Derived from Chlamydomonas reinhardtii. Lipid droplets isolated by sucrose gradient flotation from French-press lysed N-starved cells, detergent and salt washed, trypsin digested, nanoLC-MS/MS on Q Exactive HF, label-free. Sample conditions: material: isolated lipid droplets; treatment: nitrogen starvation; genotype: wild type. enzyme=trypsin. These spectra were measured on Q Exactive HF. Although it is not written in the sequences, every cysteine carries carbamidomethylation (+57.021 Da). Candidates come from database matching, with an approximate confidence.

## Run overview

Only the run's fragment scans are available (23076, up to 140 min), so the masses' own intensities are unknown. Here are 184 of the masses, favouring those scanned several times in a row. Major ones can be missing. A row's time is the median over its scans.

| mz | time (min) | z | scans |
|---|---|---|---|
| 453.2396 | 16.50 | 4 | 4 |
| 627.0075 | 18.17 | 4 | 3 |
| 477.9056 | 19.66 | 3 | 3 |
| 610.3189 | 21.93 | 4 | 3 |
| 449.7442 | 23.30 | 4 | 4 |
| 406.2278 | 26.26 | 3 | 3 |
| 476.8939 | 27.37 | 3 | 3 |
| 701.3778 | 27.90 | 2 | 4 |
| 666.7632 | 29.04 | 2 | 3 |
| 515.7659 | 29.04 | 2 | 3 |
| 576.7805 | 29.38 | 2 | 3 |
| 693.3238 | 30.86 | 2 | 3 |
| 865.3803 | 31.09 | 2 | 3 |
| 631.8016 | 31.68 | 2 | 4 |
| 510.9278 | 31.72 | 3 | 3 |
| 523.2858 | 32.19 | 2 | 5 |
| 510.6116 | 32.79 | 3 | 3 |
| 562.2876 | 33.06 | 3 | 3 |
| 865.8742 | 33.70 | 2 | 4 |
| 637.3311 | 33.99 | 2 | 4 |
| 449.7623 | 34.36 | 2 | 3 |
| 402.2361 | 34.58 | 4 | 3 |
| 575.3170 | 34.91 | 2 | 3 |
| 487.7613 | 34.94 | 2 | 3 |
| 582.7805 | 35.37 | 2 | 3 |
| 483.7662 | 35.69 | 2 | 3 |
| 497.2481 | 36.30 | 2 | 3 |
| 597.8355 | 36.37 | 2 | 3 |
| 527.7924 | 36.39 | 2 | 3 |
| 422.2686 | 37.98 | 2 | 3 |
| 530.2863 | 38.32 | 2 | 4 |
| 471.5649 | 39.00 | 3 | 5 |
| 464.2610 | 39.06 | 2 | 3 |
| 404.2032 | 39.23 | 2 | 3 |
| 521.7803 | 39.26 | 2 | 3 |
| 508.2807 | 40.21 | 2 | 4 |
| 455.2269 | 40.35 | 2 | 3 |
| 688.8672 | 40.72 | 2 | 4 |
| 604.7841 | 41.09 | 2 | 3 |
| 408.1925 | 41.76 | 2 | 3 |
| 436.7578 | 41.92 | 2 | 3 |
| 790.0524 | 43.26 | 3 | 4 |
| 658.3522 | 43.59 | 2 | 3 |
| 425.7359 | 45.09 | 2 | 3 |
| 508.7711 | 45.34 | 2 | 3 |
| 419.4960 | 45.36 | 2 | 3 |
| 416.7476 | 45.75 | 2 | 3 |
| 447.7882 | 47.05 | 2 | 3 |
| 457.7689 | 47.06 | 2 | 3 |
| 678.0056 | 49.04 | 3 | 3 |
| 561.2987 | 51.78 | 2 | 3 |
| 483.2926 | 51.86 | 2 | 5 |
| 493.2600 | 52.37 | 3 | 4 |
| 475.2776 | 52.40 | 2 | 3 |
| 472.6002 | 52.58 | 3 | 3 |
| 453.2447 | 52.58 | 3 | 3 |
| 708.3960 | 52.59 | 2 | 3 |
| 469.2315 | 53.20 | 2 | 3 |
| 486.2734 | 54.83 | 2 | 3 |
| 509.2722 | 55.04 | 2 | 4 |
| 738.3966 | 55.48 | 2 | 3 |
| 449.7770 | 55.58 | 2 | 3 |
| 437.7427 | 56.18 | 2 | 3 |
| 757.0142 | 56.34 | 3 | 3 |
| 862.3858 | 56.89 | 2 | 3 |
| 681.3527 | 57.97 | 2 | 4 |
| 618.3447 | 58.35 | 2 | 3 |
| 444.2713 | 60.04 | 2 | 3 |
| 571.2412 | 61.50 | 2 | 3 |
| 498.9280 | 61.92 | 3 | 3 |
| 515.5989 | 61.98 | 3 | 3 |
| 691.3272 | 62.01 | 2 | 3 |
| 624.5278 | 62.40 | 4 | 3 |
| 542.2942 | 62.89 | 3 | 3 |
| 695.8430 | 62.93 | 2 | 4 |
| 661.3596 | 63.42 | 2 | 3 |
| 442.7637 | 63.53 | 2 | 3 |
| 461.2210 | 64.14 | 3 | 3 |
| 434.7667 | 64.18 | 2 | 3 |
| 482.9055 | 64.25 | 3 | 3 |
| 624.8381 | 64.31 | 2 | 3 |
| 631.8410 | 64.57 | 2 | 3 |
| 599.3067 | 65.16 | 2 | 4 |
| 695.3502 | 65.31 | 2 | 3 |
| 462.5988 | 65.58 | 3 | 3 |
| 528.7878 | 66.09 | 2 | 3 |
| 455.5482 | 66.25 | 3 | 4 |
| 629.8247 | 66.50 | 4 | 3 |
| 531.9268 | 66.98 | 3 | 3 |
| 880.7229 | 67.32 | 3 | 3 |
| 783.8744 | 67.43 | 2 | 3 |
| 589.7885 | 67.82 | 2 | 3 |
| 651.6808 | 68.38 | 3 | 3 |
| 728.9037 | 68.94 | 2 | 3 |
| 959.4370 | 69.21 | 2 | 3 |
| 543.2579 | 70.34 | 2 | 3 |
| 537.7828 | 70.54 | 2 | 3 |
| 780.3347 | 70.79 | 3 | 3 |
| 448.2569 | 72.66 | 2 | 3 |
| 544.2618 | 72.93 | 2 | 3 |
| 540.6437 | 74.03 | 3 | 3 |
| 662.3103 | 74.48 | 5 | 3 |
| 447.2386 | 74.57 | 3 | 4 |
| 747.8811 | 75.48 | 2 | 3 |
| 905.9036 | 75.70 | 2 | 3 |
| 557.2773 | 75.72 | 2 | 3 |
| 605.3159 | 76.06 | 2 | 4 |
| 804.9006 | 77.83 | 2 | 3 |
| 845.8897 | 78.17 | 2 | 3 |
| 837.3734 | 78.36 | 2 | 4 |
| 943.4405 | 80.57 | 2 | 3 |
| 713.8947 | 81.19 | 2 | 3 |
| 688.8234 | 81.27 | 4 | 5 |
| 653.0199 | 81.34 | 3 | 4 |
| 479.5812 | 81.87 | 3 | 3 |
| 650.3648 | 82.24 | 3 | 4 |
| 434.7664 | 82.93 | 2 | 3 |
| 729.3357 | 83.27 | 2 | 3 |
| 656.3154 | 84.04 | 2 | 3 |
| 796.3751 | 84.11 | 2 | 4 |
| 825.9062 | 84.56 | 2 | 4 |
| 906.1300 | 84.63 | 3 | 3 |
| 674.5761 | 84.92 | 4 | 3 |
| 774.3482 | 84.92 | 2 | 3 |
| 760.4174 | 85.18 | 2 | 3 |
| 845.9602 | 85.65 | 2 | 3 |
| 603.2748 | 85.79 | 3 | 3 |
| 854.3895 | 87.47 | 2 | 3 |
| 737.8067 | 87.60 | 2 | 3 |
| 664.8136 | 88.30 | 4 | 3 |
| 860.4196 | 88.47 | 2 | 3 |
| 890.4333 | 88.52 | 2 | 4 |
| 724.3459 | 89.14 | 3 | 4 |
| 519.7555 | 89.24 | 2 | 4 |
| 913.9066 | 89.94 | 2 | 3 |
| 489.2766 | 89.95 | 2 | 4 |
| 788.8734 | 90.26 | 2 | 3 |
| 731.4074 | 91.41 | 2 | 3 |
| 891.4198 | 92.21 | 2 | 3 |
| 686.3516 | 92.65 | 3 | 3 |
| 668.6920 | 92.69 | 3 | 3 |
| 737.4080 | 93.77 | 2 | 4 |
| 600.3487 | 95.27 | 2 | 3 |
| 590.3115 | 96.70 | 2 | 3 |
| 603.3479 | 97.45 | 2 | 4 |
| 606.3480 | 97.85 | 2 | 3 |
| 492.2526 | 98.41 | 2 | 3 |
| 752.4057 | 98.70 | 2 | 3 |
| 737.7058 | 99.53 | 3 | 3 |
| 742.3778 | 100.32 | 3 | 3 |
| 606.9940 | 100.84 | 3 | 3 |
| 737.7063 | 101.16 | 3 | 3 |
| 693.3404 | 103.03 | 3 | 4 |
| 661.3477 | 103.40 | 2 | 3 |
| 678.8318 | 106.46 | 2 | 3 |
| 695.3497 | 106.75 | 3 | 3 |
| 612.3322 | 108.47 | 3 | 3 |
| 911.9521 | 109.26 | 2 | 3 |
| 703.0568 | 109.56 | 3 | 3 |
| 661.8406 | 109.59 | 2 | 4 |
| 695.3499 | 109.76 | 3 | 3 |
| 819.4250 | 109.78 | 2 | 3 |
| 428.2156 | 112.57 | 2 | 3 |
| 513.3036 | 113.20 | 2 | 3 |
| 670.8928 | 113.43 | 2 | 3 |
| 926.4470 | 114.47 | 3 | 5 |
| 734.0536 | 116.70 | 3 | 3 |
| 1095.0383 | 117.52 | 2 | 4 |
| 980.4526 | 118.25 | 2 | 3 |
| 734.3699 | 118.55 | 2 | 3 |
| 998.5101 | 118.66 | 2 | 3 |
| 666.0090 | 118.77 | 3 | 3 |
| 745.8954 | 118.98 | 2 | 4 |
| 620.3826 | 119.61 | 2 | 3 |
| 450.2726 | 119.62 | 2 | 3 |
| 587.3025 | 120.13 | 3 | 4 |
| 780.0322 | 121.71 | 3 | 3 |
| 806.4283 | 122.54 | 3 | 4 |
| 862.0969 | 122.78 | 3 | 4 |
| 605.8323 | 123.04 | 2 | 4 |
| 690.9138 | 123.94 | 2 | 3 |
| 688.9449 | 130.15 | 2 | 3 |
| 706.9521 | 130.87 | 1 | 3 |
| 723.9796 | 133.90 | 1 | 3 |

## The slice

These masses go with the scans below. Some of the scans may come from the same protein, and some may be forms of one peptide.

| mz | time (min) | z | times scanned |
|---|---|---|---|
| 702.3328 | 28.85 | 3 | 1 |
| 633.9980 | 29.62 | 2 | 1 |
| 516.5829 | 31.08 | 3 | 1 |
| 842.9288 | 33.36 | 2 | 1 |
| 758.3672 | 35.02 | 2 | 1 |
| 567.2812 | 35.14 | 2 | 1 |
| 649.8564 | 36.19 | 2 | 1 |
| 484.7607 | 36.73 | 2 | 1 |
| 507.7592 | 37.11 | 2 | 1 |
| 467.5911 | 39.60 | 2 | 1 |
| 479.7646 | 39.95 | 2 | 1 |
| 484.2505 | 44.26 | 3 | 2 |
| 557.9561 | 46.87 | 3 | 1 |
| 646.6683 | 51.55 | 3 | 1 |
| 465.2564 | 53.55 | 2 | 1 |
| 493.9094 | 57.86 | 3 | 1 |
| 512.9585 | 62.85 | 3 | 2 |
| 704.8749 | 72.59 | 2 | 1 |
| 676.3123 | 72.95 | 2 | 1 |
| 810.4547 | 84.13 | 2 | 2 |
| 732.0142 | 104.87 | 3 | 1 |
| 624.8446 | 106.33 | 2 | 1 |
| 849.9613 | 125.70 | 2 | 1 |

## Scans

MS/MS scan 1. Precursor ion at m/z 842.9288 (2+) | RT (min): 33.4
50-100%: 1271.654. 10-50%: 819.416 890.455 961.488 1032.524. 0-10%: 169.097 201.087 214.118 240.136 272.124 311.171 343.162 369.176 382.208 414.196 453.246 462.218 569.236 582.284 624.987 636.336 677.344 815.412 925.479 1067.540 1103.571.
Fragment assignments:
- 462.218: y4
- 677.344: y6 +SK
- 819.416: y8 +AA
- 890.455: y9 +A
- 961.488: y10 +A
- 1032.524: y11 +A
- 1103.571: y12 +A
- 1271.654: y14 +PA
- 636.336: y14++
- 214.118: b3 +AAA
- 343.162: b4 +E
- 414.196: b5 +A
- 582.284: b7 +PA
- 169.097: internal AP
- 201.087: internal AE
- 240.136: internal APA
- 272.124: internal AAE
- 311.171: internal APAA
- 369.176: internal AEAP
- 382.208: internal PAAAA
- 453.246: internal PAAAAA
Hits:
1. AAAEAPAAAAAAASKDEAK, near certain

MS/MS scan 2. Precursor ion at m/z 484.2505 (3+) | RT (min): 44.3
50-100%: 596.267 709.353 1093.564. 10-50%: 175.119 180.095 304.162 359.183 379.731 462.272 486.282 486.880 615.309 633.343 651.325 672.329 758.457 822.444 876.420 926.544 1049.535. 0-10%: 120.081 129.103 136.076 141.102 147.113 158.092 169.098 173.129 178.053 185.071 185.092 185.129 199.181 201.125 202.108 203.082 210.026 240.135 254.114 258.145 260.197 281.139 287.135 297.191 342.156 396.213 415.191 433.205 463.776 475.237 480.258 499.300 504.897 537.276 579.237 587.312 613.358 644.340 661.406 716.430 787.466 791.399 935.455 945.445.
Fragment assignments: nothing assigned
Hits: no peptide assigned

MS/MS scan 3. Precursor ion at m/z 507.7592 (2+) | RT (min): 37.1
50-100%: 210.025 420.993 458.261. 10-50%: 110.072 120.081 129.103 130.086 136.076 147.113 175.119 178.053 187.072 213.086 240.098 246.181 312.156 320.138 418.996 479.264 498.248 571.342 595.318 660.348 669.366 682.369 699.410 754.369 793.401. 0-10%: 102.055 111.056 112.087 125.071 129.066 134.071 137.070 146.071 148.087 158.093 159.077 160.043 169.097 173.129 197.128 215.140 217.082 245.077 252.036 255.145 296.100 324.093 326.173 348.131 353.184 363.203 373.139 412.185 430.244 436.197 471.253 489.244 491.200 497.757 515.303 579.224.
Fragment assignments:
- 147.113: y1 +K
- 246.181: y2 +V
- 458.261: y4 +PD
- 571.342: y5 +L
- 699.410: y6 +Q
- 187.072: b2 +AD
- 129.103: y1-H2O
- 130.086: y1-NH3
- 159.077: a2
- 312.156: internal PDV
- 326.173: internal LPD
- 102.055: immonium E
Hits:
1. ADEQLPDVK, near certain

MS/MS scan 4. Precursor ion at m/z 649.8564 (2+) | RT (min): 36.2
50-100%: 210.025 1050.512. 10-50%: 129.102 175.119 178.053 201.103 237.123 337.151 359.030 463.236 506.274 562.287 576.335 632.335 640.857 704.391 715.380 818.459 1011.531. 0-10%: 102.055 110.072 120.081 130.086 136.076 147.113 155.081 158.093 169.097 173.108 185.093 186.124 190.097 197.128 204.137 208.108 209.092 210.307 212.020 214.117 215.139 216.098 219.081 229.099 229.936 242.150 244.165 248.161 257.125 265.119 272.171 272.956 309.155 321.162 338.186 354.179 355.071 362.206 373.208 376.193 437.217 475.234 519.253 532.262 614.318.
Fragment assignments:
- 147.113: y1 +K
- 248.161: y2 +T
- 362.206: y3 +N
- 576.335: y5 +LT
- 704.391: y6 +Q
- 354.179: b3 +QPQ
- 129.102: y1-H2O
- 130.086: y1-NH3
- 208.108: b2-H2O
- 209.092: b2-NH3
- 337.151: b3-NH3
- 818.459: b7-H2O
- 640.857: precursor-H2O++
Hits:
1. QPQQLQLTNTK, near certain

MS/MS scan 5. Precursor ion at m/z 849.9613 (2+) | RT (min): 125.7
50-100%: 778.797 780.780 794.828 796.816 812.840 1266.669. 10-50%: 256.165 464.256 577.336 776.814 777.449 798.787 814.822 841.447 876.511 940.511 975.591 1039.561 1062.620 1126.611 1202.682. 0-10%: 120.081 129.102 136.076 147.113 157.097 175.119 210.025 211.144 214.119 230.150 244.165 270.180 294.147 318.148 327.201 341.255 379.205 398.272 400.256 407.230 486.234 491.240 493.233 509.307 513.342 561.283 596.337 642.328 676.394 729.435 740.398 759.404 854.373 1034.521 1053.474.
Fragment assignments:
- 147.113: y1 +K
- 294.147: y2 +M[+15.9949]
- 407.230: y3 +I
- 464.256: y4 +G
- 577.336: y5 +L
- 740.398: y6 +Y
- 841.447: y7 +T
- 940.511: y8 +V
- 1126.611: y10 +SV
- 157.097: b2 +VG
- 256.165: b3 +V
- 759.404: b8
- 230.150: y2-CH4SO
- 400.256: y4-CH4SO
- 777.449: y7-CH4SO
- 876.511: y8-CH4SO
- 975.591: y9-CH4SO
- 1062.620: y10-CH4SO
- 1266.669: y12-CH4SO
- 509.307: b6-CH4SO
- 596.337: b7-CH4SO
- 642.328: b7-H2O
- 129.102: a2
- 136.076: immonium Y
Hits:
1. VGVLGM[+15.9949]SVVTYLGIM[+15.9949]K, near certain

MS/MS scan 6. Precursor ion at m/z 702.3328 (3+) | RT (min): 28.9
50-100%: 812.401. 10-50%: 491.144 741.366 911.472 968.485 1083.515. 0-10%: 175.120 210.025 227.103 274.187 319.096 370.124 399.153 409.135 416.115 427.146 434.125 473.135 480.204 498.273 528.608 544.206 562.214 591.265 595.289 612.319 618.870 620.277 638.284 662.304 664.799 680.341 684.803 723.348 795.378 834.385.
Fragment assignments:
- 175.120: y1 +R
- 591.265: y5
- 662.304: y6 +A
- 834.385: y8 +AT
- 498.273: b7
- 723.348: b10-NH3
Hits:
1. AAAAAAAANGSTANGTATAAANCR, toss-up

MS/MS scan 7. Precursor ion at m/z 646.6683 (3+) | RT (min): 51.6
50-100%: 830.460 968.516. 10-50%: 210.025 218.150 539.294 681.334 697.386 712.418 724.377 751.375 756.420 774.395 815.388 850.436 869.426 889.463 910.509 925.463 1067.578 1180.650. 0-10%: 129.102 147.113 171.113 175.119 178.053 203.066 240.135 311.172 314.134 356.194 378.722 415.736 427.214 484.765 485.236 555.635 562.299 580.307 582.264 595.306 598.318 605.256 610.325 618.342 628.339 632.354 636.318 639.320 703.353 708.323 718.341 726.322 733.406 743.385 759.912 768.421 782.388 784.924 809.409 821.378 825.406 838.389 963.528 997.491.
Fragment assignments:
- 147.113: y1 +K
- 218.150: y2 +A
- 378.722: y7++
- 968.516: y9 +PD
- 484.765: y9++
- 1067.578: y10 +V
- 555.635: y16+++
- 203.066: b2 +SD
- 129.102: y1-H2O
- 485.236: internal PDGSK
- 539.294: internal PDGRL
- 598.318: internal PDGSKI
Hits:
1. SDAPDGSKIVPDGRLPDAK, very likely

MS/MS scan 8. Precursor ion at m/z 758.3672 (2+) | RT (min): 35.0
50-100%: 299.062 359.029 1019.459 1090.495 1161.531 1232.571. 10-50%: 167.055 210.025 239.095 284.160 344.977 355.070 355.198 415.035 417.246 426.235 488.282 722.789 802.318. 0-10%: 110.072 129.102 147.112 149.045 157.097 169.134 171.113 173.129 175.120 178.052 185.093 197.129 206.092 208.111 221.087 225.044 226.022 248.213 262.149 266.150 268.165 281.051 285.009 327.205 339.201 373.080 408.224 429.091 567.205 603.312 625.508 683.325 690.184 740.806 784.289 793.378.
Fragment assignments:
- 147.112: y1 +K
- 417.246: y5
- 488.282: y6 +A
- 603.312: y7 +D
- 1019.459: y11
- 1090.495: y12 +A
- 1161.531: y13 +A
- 1232.571: y14 +A
- 185.093: b2 +SP
- 284.160: b3 +V
- 355.198: b4 +A
- 426.235: b5 +A
- 129.102: y1-H2O
- 266.150: b3-H2O
- 408.224: b5-H2O
- 157.097: a2
- 327.205: a4
- 169.134: internal PV-CO
- 171.113: internal VA
- 197.129: internal PV
- 268.165: internal PVA
- 339.201: internal PVAA
Hits:
1. SPVAAASEEADAGAAAK, near certain

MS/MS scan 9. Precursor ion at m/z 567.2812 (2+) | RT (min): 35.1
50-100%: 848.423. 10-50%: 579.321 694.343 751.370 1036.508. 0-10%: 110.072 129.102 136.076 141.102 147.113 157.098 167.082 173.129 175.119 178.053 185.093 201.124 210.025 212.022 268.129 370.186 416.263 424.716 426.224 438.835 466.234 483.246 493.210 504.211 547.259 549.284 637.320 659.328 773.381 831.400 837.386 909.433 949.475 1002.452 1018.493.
Fragment assignments:
- 175.119: y1 +R
- 416.263: y4 +AAV
- 579.321: y5 +Y
- 694.343: y6 +D
- 751.370: y7 +G
- 848.423: y8 +P
- 424.716: y8++
- 949.475: y9 +T
- 1036.508: y10 +S
- 185.093: b2 +PS
- 831.400: y8-NH3
- 466.234: y9-H2O++
- 1018.493: y10-H2O
- 167.082: b2-H2O
- 268.129: b3-H2O
- 157.098: a2
- 504.211: internal PGDYA
- 136.076: immonium Y
Hits:
1. PSTPGDYAAVR, near certain

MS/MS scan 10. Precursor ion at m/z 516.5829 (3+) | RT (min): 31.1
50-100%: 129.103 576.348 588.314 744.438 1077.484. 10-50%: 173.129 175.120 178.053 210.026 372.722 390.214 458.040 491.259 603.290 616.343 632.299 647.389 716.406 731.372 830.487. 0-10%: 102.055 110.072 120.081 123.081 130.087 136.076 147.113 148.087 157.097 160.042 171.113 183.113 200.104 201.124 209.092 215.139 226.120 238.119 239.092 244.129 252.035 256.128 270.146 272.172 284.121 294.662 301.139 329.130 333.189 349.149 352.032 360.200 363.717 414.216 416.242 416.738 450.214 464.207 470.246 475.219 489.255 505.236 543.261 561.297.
Fragment assignments:
- 147.113: y1 +K
- 333.189: y2 +W
- 390.214: y3 +G
- 491.259: y4 +T
- 588.314: y5 +P
- 294.662: y5++
- 1077.484: y10
- 603.290: y11++ +K
- 157.097: b2 +GV
- 130.087: y1-NH3
- 129.103: a2
- 238.119: internal PTG-H2O
- 256.128: internal PTG
- 102.055: immonium E
Hits:
1. GVADKSGSEEPTGWK, near certain

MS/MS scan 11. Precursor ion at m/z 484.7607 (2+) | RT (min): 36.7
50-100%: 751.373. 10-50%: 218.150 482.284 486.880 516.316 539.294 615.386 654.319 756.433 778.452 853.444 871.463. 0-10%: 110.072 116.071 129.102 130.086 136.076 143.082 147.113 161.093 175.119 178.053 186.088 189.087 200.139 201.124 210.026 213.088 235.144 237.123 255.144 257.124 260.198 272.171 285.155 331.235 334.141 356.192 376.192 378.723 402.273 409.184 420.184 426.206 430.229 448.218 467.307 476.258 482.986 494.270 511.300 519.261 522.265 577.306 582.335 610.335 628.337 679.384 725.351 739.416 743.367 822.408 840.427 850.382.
Relative to scan 7, the neutral mass is about 969.48 Da lighter. Shared peaks include scan 7's y1, y2 and y7++.
Fragment assignments:
- 147.113: y1 +K
- 218.150: y2 +A
- 430.229: y4 +PD
- 756.433: y7 +GRL
- 378.723: y7++
- 871.463: y8 +D
- 213.088: b2 +PD
- 426.206: b4 +GR
- 539.294: b5 +L
- 751.373: b7 +PD
- 376.192: b7++
- 822.408: b8 +A
- 129.102: y1-H2O
- 130.086: y1-NH3
- 200.139: y2-H2O
- 201.124: y2-NH3
- 739.416: y7-NH3
- 853.444: y8-H2O
- 409.184: b4-NH3
- 522.265: b5-NH3
- 511.300: a5
Hits:
1. PDGRLPDAK, near certain

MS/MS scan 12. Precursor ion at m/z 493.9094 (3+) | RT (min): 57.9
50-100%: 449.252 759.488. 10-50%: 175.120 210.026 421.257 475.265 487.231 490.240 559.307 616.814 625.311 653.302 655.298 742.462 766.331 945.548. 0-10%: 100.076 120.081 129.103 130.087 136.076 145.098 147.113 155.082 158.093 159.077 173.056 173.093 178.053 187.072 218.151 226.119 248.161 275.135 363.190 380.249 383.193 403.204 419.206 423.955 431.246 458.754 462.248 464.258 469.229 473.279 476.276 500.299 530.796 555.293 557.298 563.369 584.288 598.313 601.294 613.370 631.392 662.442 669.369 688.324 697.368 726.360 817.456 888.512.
Fragment assignments:
- 147.113: y1 +K
- 248.161: y2 +T
- 363.190: y3 +D
- 655.298: y5 +YE
- 158.093: b2++ +KW
- 487.231: b4 +DG
- 584.288: b5 +P
- 697.368: b6 +L
- 129.103: y1-H2O
- 130.087: y1-NH3
- 173.093: y3-H2O++
- 766.331: y6-NH3
- 469.229: b4-H2O
- 669.369: a6
- 136.076: immonium Y
Hits:
1. KWDGPLQYEDTK, near certain

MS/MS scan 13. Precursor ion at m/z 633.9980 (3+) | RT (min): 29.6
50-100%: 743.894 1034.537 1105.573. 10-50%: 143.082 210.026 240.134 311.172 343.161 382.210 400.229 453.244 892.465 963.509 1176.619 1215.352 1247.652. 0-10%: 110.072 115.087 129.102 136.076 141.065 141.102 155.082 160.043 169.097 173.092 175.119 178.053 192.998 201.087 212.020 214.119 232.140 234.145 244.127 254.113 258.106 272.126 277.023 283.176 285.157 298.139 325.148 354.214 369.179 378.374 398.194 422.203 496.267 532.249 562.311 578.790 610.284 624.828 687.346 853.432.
Against scan 1, the neutral mass is about 215.13 Da heavier. The peaks in common include scan 1's b3 and b4. Shifted by that mass: scan 1's y6 to 892.465 (y8 here), y8 to 1034.537 (y10 here), y9 to 1105.573 (y11 here), y10 to 1176.619 (y12 here), y11 to 1247.652 (y13 here).
Fragment assignments:
- 234.145: y2 +SK
- 562.311: y5 +EAK
- 892.465: y8 +SKD
- 963.509: y9 +A
- 1034.537: y10 +A
- 1105.573: y11 +A
- 1176.619: y12 +A
- 1247.652: y13 +A
- 743.894: y16++ +PAA
- 143.082: b2 +AA
- 214.119: b3 +A
- 343.161: b4 +E
- 129.102: y1-H2O
- 325.148: b4-H2O
- 115.087: a2
- 141.102: internal AP-CO
- 169.097: internal AP
- 173.092: internal AE-CO
- 201.087: internal AE
- 240.134: internal APA
- 244.127: internal KD
- 254.113: internal AAE-H2O
- 272.126: internal AAE
- 285.157: internal AAAA
- 298.139: internal EAP
- 311.172: internal APAA
- 382.210: internal PAAAA
- 453.244: internal PAAAAA
Hits:
1. AAAEAPAAAAAAASKDEAKSK, near certain

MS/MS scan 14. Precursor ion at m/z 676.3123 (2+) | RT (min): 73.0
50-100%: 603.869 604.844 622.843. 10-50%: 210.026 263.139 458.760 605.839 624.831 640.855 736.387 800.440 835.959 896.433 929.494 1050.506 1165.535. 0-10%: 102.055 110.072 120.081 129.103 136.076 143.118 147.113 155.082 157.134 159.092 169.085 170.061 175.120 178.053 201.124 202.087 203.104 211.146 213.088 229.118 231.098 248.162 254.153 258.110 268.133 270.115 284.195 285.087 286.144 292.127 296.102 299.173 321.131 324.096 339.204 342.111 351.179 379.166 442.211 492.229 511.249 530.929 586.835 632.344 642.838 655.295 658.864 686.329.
Compared with scan 12, the neutral mass is about 128.10 Da lighter. Recurring here: that scan's y1, y2 and y5.
Fragment assignments:
- 147.113: y1 +K
- 248.162: y2 +T
- 492.229: y4 +ED
- 655.295: y5 +Y
- 896.433: y7 +LQ
- 1050.506: y9 +GP
- 1165.535: y10 +D
- 129.103: y1-H2O
- 102.055: immonium E
- 136.076: immonium Y
- 159.092: immonium W
Hits:
1. WDGPLQYEDTK, near certain

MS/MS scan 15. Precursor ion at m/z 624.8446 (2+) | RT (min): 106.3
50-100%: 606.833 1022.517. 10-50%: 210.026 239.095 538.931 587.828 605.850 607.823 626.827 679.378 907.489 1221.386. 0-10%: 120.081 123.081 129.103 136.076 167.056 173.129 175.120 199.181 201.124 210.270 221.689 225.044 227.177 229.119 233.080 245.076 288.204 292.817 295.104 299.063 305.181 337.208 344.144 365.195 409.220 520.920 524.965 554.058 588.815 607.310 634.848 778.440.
Fragment assignments:
- 175.120: y1 +R
- 288.204: y2 +L
- 679.378: y5 +YVE
- 778.440: y6 +V
- 907.489: y7 +E
- 1022.517: y8 +D
- 227.177: b2 +LL
- 199.181: a2
- 344.144: internal DEV
- 136.076: immonium Y
Hits:
1. LLDEVYVELR, near certain

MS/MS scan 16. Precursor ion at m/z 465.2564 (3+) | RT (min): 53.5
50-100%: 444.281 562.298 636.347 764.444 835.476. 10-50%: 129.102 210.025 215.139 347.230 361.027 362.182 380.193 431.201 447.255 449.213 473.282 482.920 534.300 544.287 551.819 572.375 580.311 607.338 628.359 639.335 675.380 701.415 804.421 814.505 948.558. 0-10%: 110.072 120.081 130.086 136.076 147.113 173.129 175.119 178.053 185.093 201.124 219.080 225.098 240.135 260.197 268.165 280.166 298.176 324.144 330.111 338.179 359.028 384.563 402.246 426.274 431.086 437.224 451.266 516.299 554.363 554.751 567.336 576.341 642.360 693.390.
Fragment assignments:
- 175.119: y1 +R
- 402.246: y3 +NL
- 473.282: y4 +A
- 636.347: y5 +Y
- 764.444: y6 +K
- 835.476: y7 +A
- 948.558: y8 +I
- 639.335: y11-NH3++
- 136.076: immonium Y
Hits:
1. VQAM[+15.9949]IAKYANLR, very likely
Probable second peptide in the scan: ELHSLLEKPSLK (3+), giving y1 147.113, y2 260.197, y3 347.230, b3 380.193, y4 444.281, y5 572.375, b5 580.311, b6 693.390, y6 701.415, y7 814.505

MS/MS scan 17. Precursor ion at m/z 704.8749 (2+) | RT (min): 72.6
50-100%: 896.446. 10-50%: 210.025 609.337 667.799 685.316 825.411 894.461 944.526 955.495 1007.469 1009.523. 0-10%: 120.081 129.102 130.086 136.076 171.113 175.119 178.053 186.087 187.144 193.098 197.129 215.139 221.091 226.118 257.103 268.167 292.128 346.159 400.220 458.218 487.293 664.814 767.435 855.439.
Fragment assignments:
- 175.119: y1 +R
- 609.337: y5
- 825.411: y7 +TD
- 896.446: y8 +A
- 1009.523: y9 +L
- 215.139: b2 +LT
- 400.220: b4 +AN
- 197.129: b2-H2O
- 268.167: b3-H2O
- 187.144: a2
- 186.087: internal AN
- 136.076: immonium Y
Hits:
1. LTANLATDATYVR, near certain

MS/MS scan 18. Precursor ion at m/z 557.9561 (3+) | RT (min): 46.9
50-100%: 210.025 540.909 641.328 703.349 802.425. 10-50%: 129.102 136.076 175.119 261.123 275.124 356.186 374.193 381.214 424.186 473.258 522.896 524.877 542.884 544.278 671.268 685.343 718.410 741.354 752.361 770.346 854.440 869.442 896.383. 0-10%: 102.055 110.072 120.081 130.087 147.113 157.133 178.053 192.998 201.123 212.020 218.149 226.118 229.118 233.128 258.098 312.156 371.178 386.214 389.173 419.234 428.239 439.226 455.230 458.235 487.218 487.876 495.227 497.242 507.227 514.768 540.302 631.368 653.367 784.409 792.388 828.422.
Fragment assignments:
- 147.113: y1 +K
- 218.149: y2 +A
- 381.214: y3 +Y
- 544.278: y4 +Y
- 641.328: y5 +P
- 869.442: y7 +VE
- 275.124: b2 +HH
- 374.193: b3 +V
- 473.258: b4 +V
- 703.349: b6 +TE
- 802.425: b7 +V
- 129.102: y1-H2O
- 130.087: y1-NH3
- 201.123: y2-NH3
- 752.361: y6-H2O
- 356.186: b3-H2O
- 685.343: b6-H2O
- 784.409: b7-H2O
- 229.118: internal EV
- 233.128: internal PY-CO
- 261.123: internal PY
- 424.186: internal PYY
- 102.055: immonium E
- 110.072: immonium H
- 136.076: immonium Y
Hits:
1. HHVVTEVVEPYYAK as its M+1 isotope, near certain

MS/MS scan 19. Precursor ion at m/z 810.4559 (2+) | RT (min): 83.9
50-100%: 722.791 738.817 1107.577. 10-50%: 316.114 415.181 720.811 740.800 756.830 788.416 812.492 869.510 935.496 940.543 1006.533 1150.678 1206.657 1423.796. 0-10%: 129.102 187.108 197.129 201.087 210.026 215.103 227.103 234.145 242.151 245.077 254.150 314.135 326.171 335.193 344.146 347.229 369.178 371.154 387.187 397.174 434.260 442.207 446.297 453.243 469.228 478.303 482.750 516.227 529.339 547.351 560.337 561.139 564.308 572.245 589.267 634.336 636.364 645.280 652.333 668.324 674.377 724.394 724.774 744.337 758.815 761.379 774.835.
Fragment assignments:
- 234.145: y2 +SK
- 335.193: y3 +T
- 434.260: y4 +V
- 547.351: y5 +L
- 812.492: y8 +PPA
- 869.510: y9 +G
- 940.543: y10 +A
- 1150.678: y12 +PL
- 1423.796: y15 +ESG
- 197.129: b2 +VP
- 326.171: b3 +E
- 129.102: y1-H2O
- 529.339: y5-H2O
Hits:
1. VPESGPLAGPPALVTSK, near certain

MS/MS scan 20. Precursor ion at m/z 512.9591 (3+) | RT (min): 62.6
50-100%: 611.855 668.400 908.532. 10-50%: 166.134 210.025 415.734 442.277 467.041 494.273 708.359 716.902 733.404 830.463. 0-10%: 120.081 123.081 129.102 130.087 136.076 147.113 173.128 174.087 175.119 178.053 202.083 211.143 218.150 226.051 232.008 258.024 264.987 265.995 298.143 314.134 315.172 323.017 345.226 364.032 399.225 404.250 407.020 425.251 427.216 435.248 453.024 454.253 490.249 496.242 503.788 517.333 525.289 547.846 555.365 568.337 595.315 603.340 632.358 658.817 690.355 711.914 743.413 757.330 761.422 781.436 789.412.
Fragment assignments:
- 175.119: y1 +R
- 345.226: y3 +GL
- 442.277: y4 +P
- 555.365: y5 +L
- 908.532: y9
- 568.337: y11++ +AR
- 611.855: y12++ +S
- 668.400: y13++ +L
- 711.914: y14++ +S
- 202.083: b2 +NS
- 315.172: b3 +L
- 425.251: y4-NH3
- 603.340: y12-NH3++
- 298.143: b3-NH3
- 174.087: a2
- 211.143: internal LP
Hits:
1. NSLSARPAANLPGLR, near certain

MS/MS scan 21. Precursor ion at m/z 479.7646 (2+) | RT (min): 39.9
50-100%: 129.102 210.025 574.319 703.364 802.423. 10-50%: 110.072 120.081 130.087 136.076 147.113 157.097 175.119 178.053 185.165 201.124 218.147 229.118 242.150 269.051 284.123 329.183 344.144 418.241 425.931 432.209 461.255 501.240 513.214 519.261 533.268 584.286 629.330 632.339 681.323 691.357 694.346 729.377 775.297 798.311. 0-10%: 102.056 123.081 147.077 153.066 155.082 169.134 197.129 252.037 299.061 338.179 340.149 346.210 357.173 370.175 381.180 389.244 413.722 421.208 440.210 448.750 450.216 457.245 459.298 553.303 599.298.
Fragment assignments:
- 147.113: y1 +K
- 218.147: y2 +A
- 346.210: y3 +Q
- 459.298: y4 +L
- 574.319: y5 +D
- 703.364: y6 +E
- 802.423: y7 +V
- 157.097: b2 +GV
- 130.087: y1-NH3
- 201.124: y2-NH3
- 329.183: y3-NH3
- 129.102: a2
- 344.144: internal VED
- 102.056: immonium E
Hits:
1. GVVEDLQAK, near certain

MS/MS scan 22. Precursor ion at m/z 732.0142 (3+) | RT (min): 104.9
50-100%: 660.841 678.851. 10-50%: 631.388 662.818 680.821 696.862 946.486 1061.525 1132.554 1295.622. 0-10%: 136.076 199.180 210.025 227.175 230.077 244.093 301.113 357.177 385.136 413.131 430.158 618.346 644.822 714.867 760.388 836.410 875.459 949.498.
Fragment assignments:
- 631.388: y5
- 875.459: y7 +ED
- 946.486: y8 +A
- 1061.525: y9 +D
- 1132.554: y10 +A
- 1295.622: y11 +Y
- 230.077: b2 +DN
- 301.113: b3 +A
- 430.158: b4 +E
- 413.131: b4-NH3
- 357.177: internal IDQ
- 136.076: immonium Y
Hits:
1. DNAEIDQLYADAEDQRLSK, near certain

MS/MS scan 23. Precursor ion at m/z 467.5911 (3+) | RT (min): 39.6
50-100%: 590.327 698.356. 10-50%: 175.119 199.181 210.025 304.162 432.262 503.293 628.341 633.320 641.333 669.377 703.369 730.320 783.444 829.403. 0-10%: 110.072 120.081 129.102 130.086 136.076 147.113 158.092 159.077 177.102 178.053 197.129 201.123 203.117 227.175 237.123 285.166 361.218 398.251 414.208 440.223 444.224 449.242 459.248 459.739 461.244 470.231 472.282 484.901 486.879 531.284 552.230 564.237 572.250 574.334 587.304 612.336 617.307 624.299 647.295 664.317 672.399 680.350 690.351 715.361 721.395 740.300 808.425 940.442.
Fragment assignments:
- 175.119: y1 +R
- 361.218: y3 +SV
- 432.262: y4 +A
- 503.293: y5 +A
- 590.327: y6 +S
- 285.166: b2 +RQ
- 398.251: b3 +L
- 641.333: b5 +QD
- 698.356: b6 +G
- 158.092: y1-NH3
- 680.350: b6-H2O
- 159.077: internal SA
- 201.123: internal LS
Hits:
1. RQLQDGLSAASVR, near certain

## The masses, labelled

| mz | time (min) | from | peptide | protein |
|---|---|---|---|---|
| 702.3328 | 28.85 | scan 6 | AAAAAAAANGSTANGTATAAANCR (uncertain) | Uncharacterized protein (A0A2K3D8N5), if the peptide is right |
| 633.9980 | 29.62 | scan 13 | AAAEAPAAAAAAASKDEAKSK | Cytochrome c peroxidase, mitochondrial (A0A2K3DF40) |
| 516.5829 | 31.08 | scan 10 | GVADKSGSEEPTGWK | Glycerol-3-phosphate acyltransferase (H9CTH0) |
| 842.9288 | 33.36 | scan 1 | AAAEAPAAAAAAASKDEAK | Cytochrome c peroxidase, mitochondrial (A0A2K3DF40) |
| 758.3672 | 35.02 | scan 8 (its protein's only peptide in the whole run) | SPVAAASEEADAGAAAK | Uncharacterized protein (A0A2K3DT10) (rests on one peptide) |
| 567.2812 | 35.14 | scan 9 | PSTPGDYAAVR | Cytochrome c peroxidase, mitochondrial (A0A2K3DF40) |
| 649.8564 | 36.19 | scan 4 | QPQQLQLTNTK | MDR-like ABC transporter (A0A2K3CQM8) |
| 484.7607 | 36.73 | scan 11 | PDGRLPDAK | Cytochrome c peroxidase, mitochondrial (A0A2K3DF40) |
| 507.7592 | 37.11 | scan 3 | ADEQLPDVK | Putative sphingomylinase (Q0ZAI8) |
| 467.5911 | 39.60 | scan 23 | RQLQDGLSAASVR | Putative sphingomylinase (Q0ZAI8) |
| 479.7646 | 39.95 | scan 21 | GVVEDLQAK | psaN |
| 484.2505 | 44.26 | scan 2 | unknown | - |
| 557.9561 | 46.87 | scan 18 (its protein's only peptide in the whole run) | HHVVTEVVEPYYAK as its M+1 isotope | NADH:ubiquinone oxidoreductase B14 subunit (Q6UKY9) (rests on one peptide) |
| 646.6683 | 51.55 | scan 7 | SDAPDGSKIVPDGRLPDAK | Cytochrome c peroxidase, mitochondrial (A0A2K3DF40) |
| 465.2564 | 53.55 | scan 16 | VQAM[+15.9949]IAKYANLR | Glycerol-3-phosphate acyltransferase (H9CTH0) |
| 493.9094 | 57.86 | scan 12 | KWDGPLQYEDTK | Cytochrome c peroxidase, mitochondrial (A0A2K3DF40) |
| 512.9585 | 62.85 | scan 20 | NSLSARPAANLPGLR | Glycerol-3-phosphate acyltransferase (H9CTH0) |
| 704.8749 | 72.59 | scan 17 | LTANLATDATYVR | MDR-like ABC transporter (A0A2K3CQM8) |
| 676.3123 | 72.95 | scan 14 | WDGPLQYEDTK | Cytochrome c peroxidase, mitochondrial (A0A2K3DF40) |
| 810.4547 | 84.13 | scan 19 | VPESGPLAGPPALVTSK | Cytochrome c peroxidase, mitochondrial (A0A2K3DF40) |
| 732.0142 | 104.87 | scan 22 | DNAEIDQLYADAEDQRLSK | Glycerol-3-phosphate acyltransferase (H9CTH0) |
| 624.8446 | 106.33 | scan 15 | LLDEVYVELR | Uncharacterized protein (A8IE74) |
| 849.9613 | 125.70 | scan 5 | VGVLGM[+15.9949]SVVTYLGIM[+15.9949]K | Succinate dehydrogenase [ubiquinone] cytochrome b small subunit (A0A1Q2XCW7) |

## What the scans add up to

- Scans 1, 7, 9, 11, 12, 13, 14 and 19: 8 peptides of Cytochrome c peroxidase, mitochondrial (CHLRE_09g401886v5, A0A2K3DF40). These scans cover residues 40-60, 87-114, 220-238 and 305-316 of its 372 residues.
- Scans 3 and 23: 2 peptides of Putative sphingomylinase (SM, Q0ZAI8). These scans cover residues 145-153 and 407-419 of its 530 residues.
- Scans 4 and 17: 2 peptides of MDR-like ABC transporter (CHLRE_17g725200v5, A0A2K3CQM8). These scans cover residues 385-395 and 940-952 of its 1419 residues.
- Scans 10, 16, 20 and 22: 4 peptides of Glycerol-3-phosphate acyltransferase (CHLRE_06g273250v5, H9CTH0). These scans cover residues 15-29, 53-71, 362-373 and 431-445 of its 456 residues.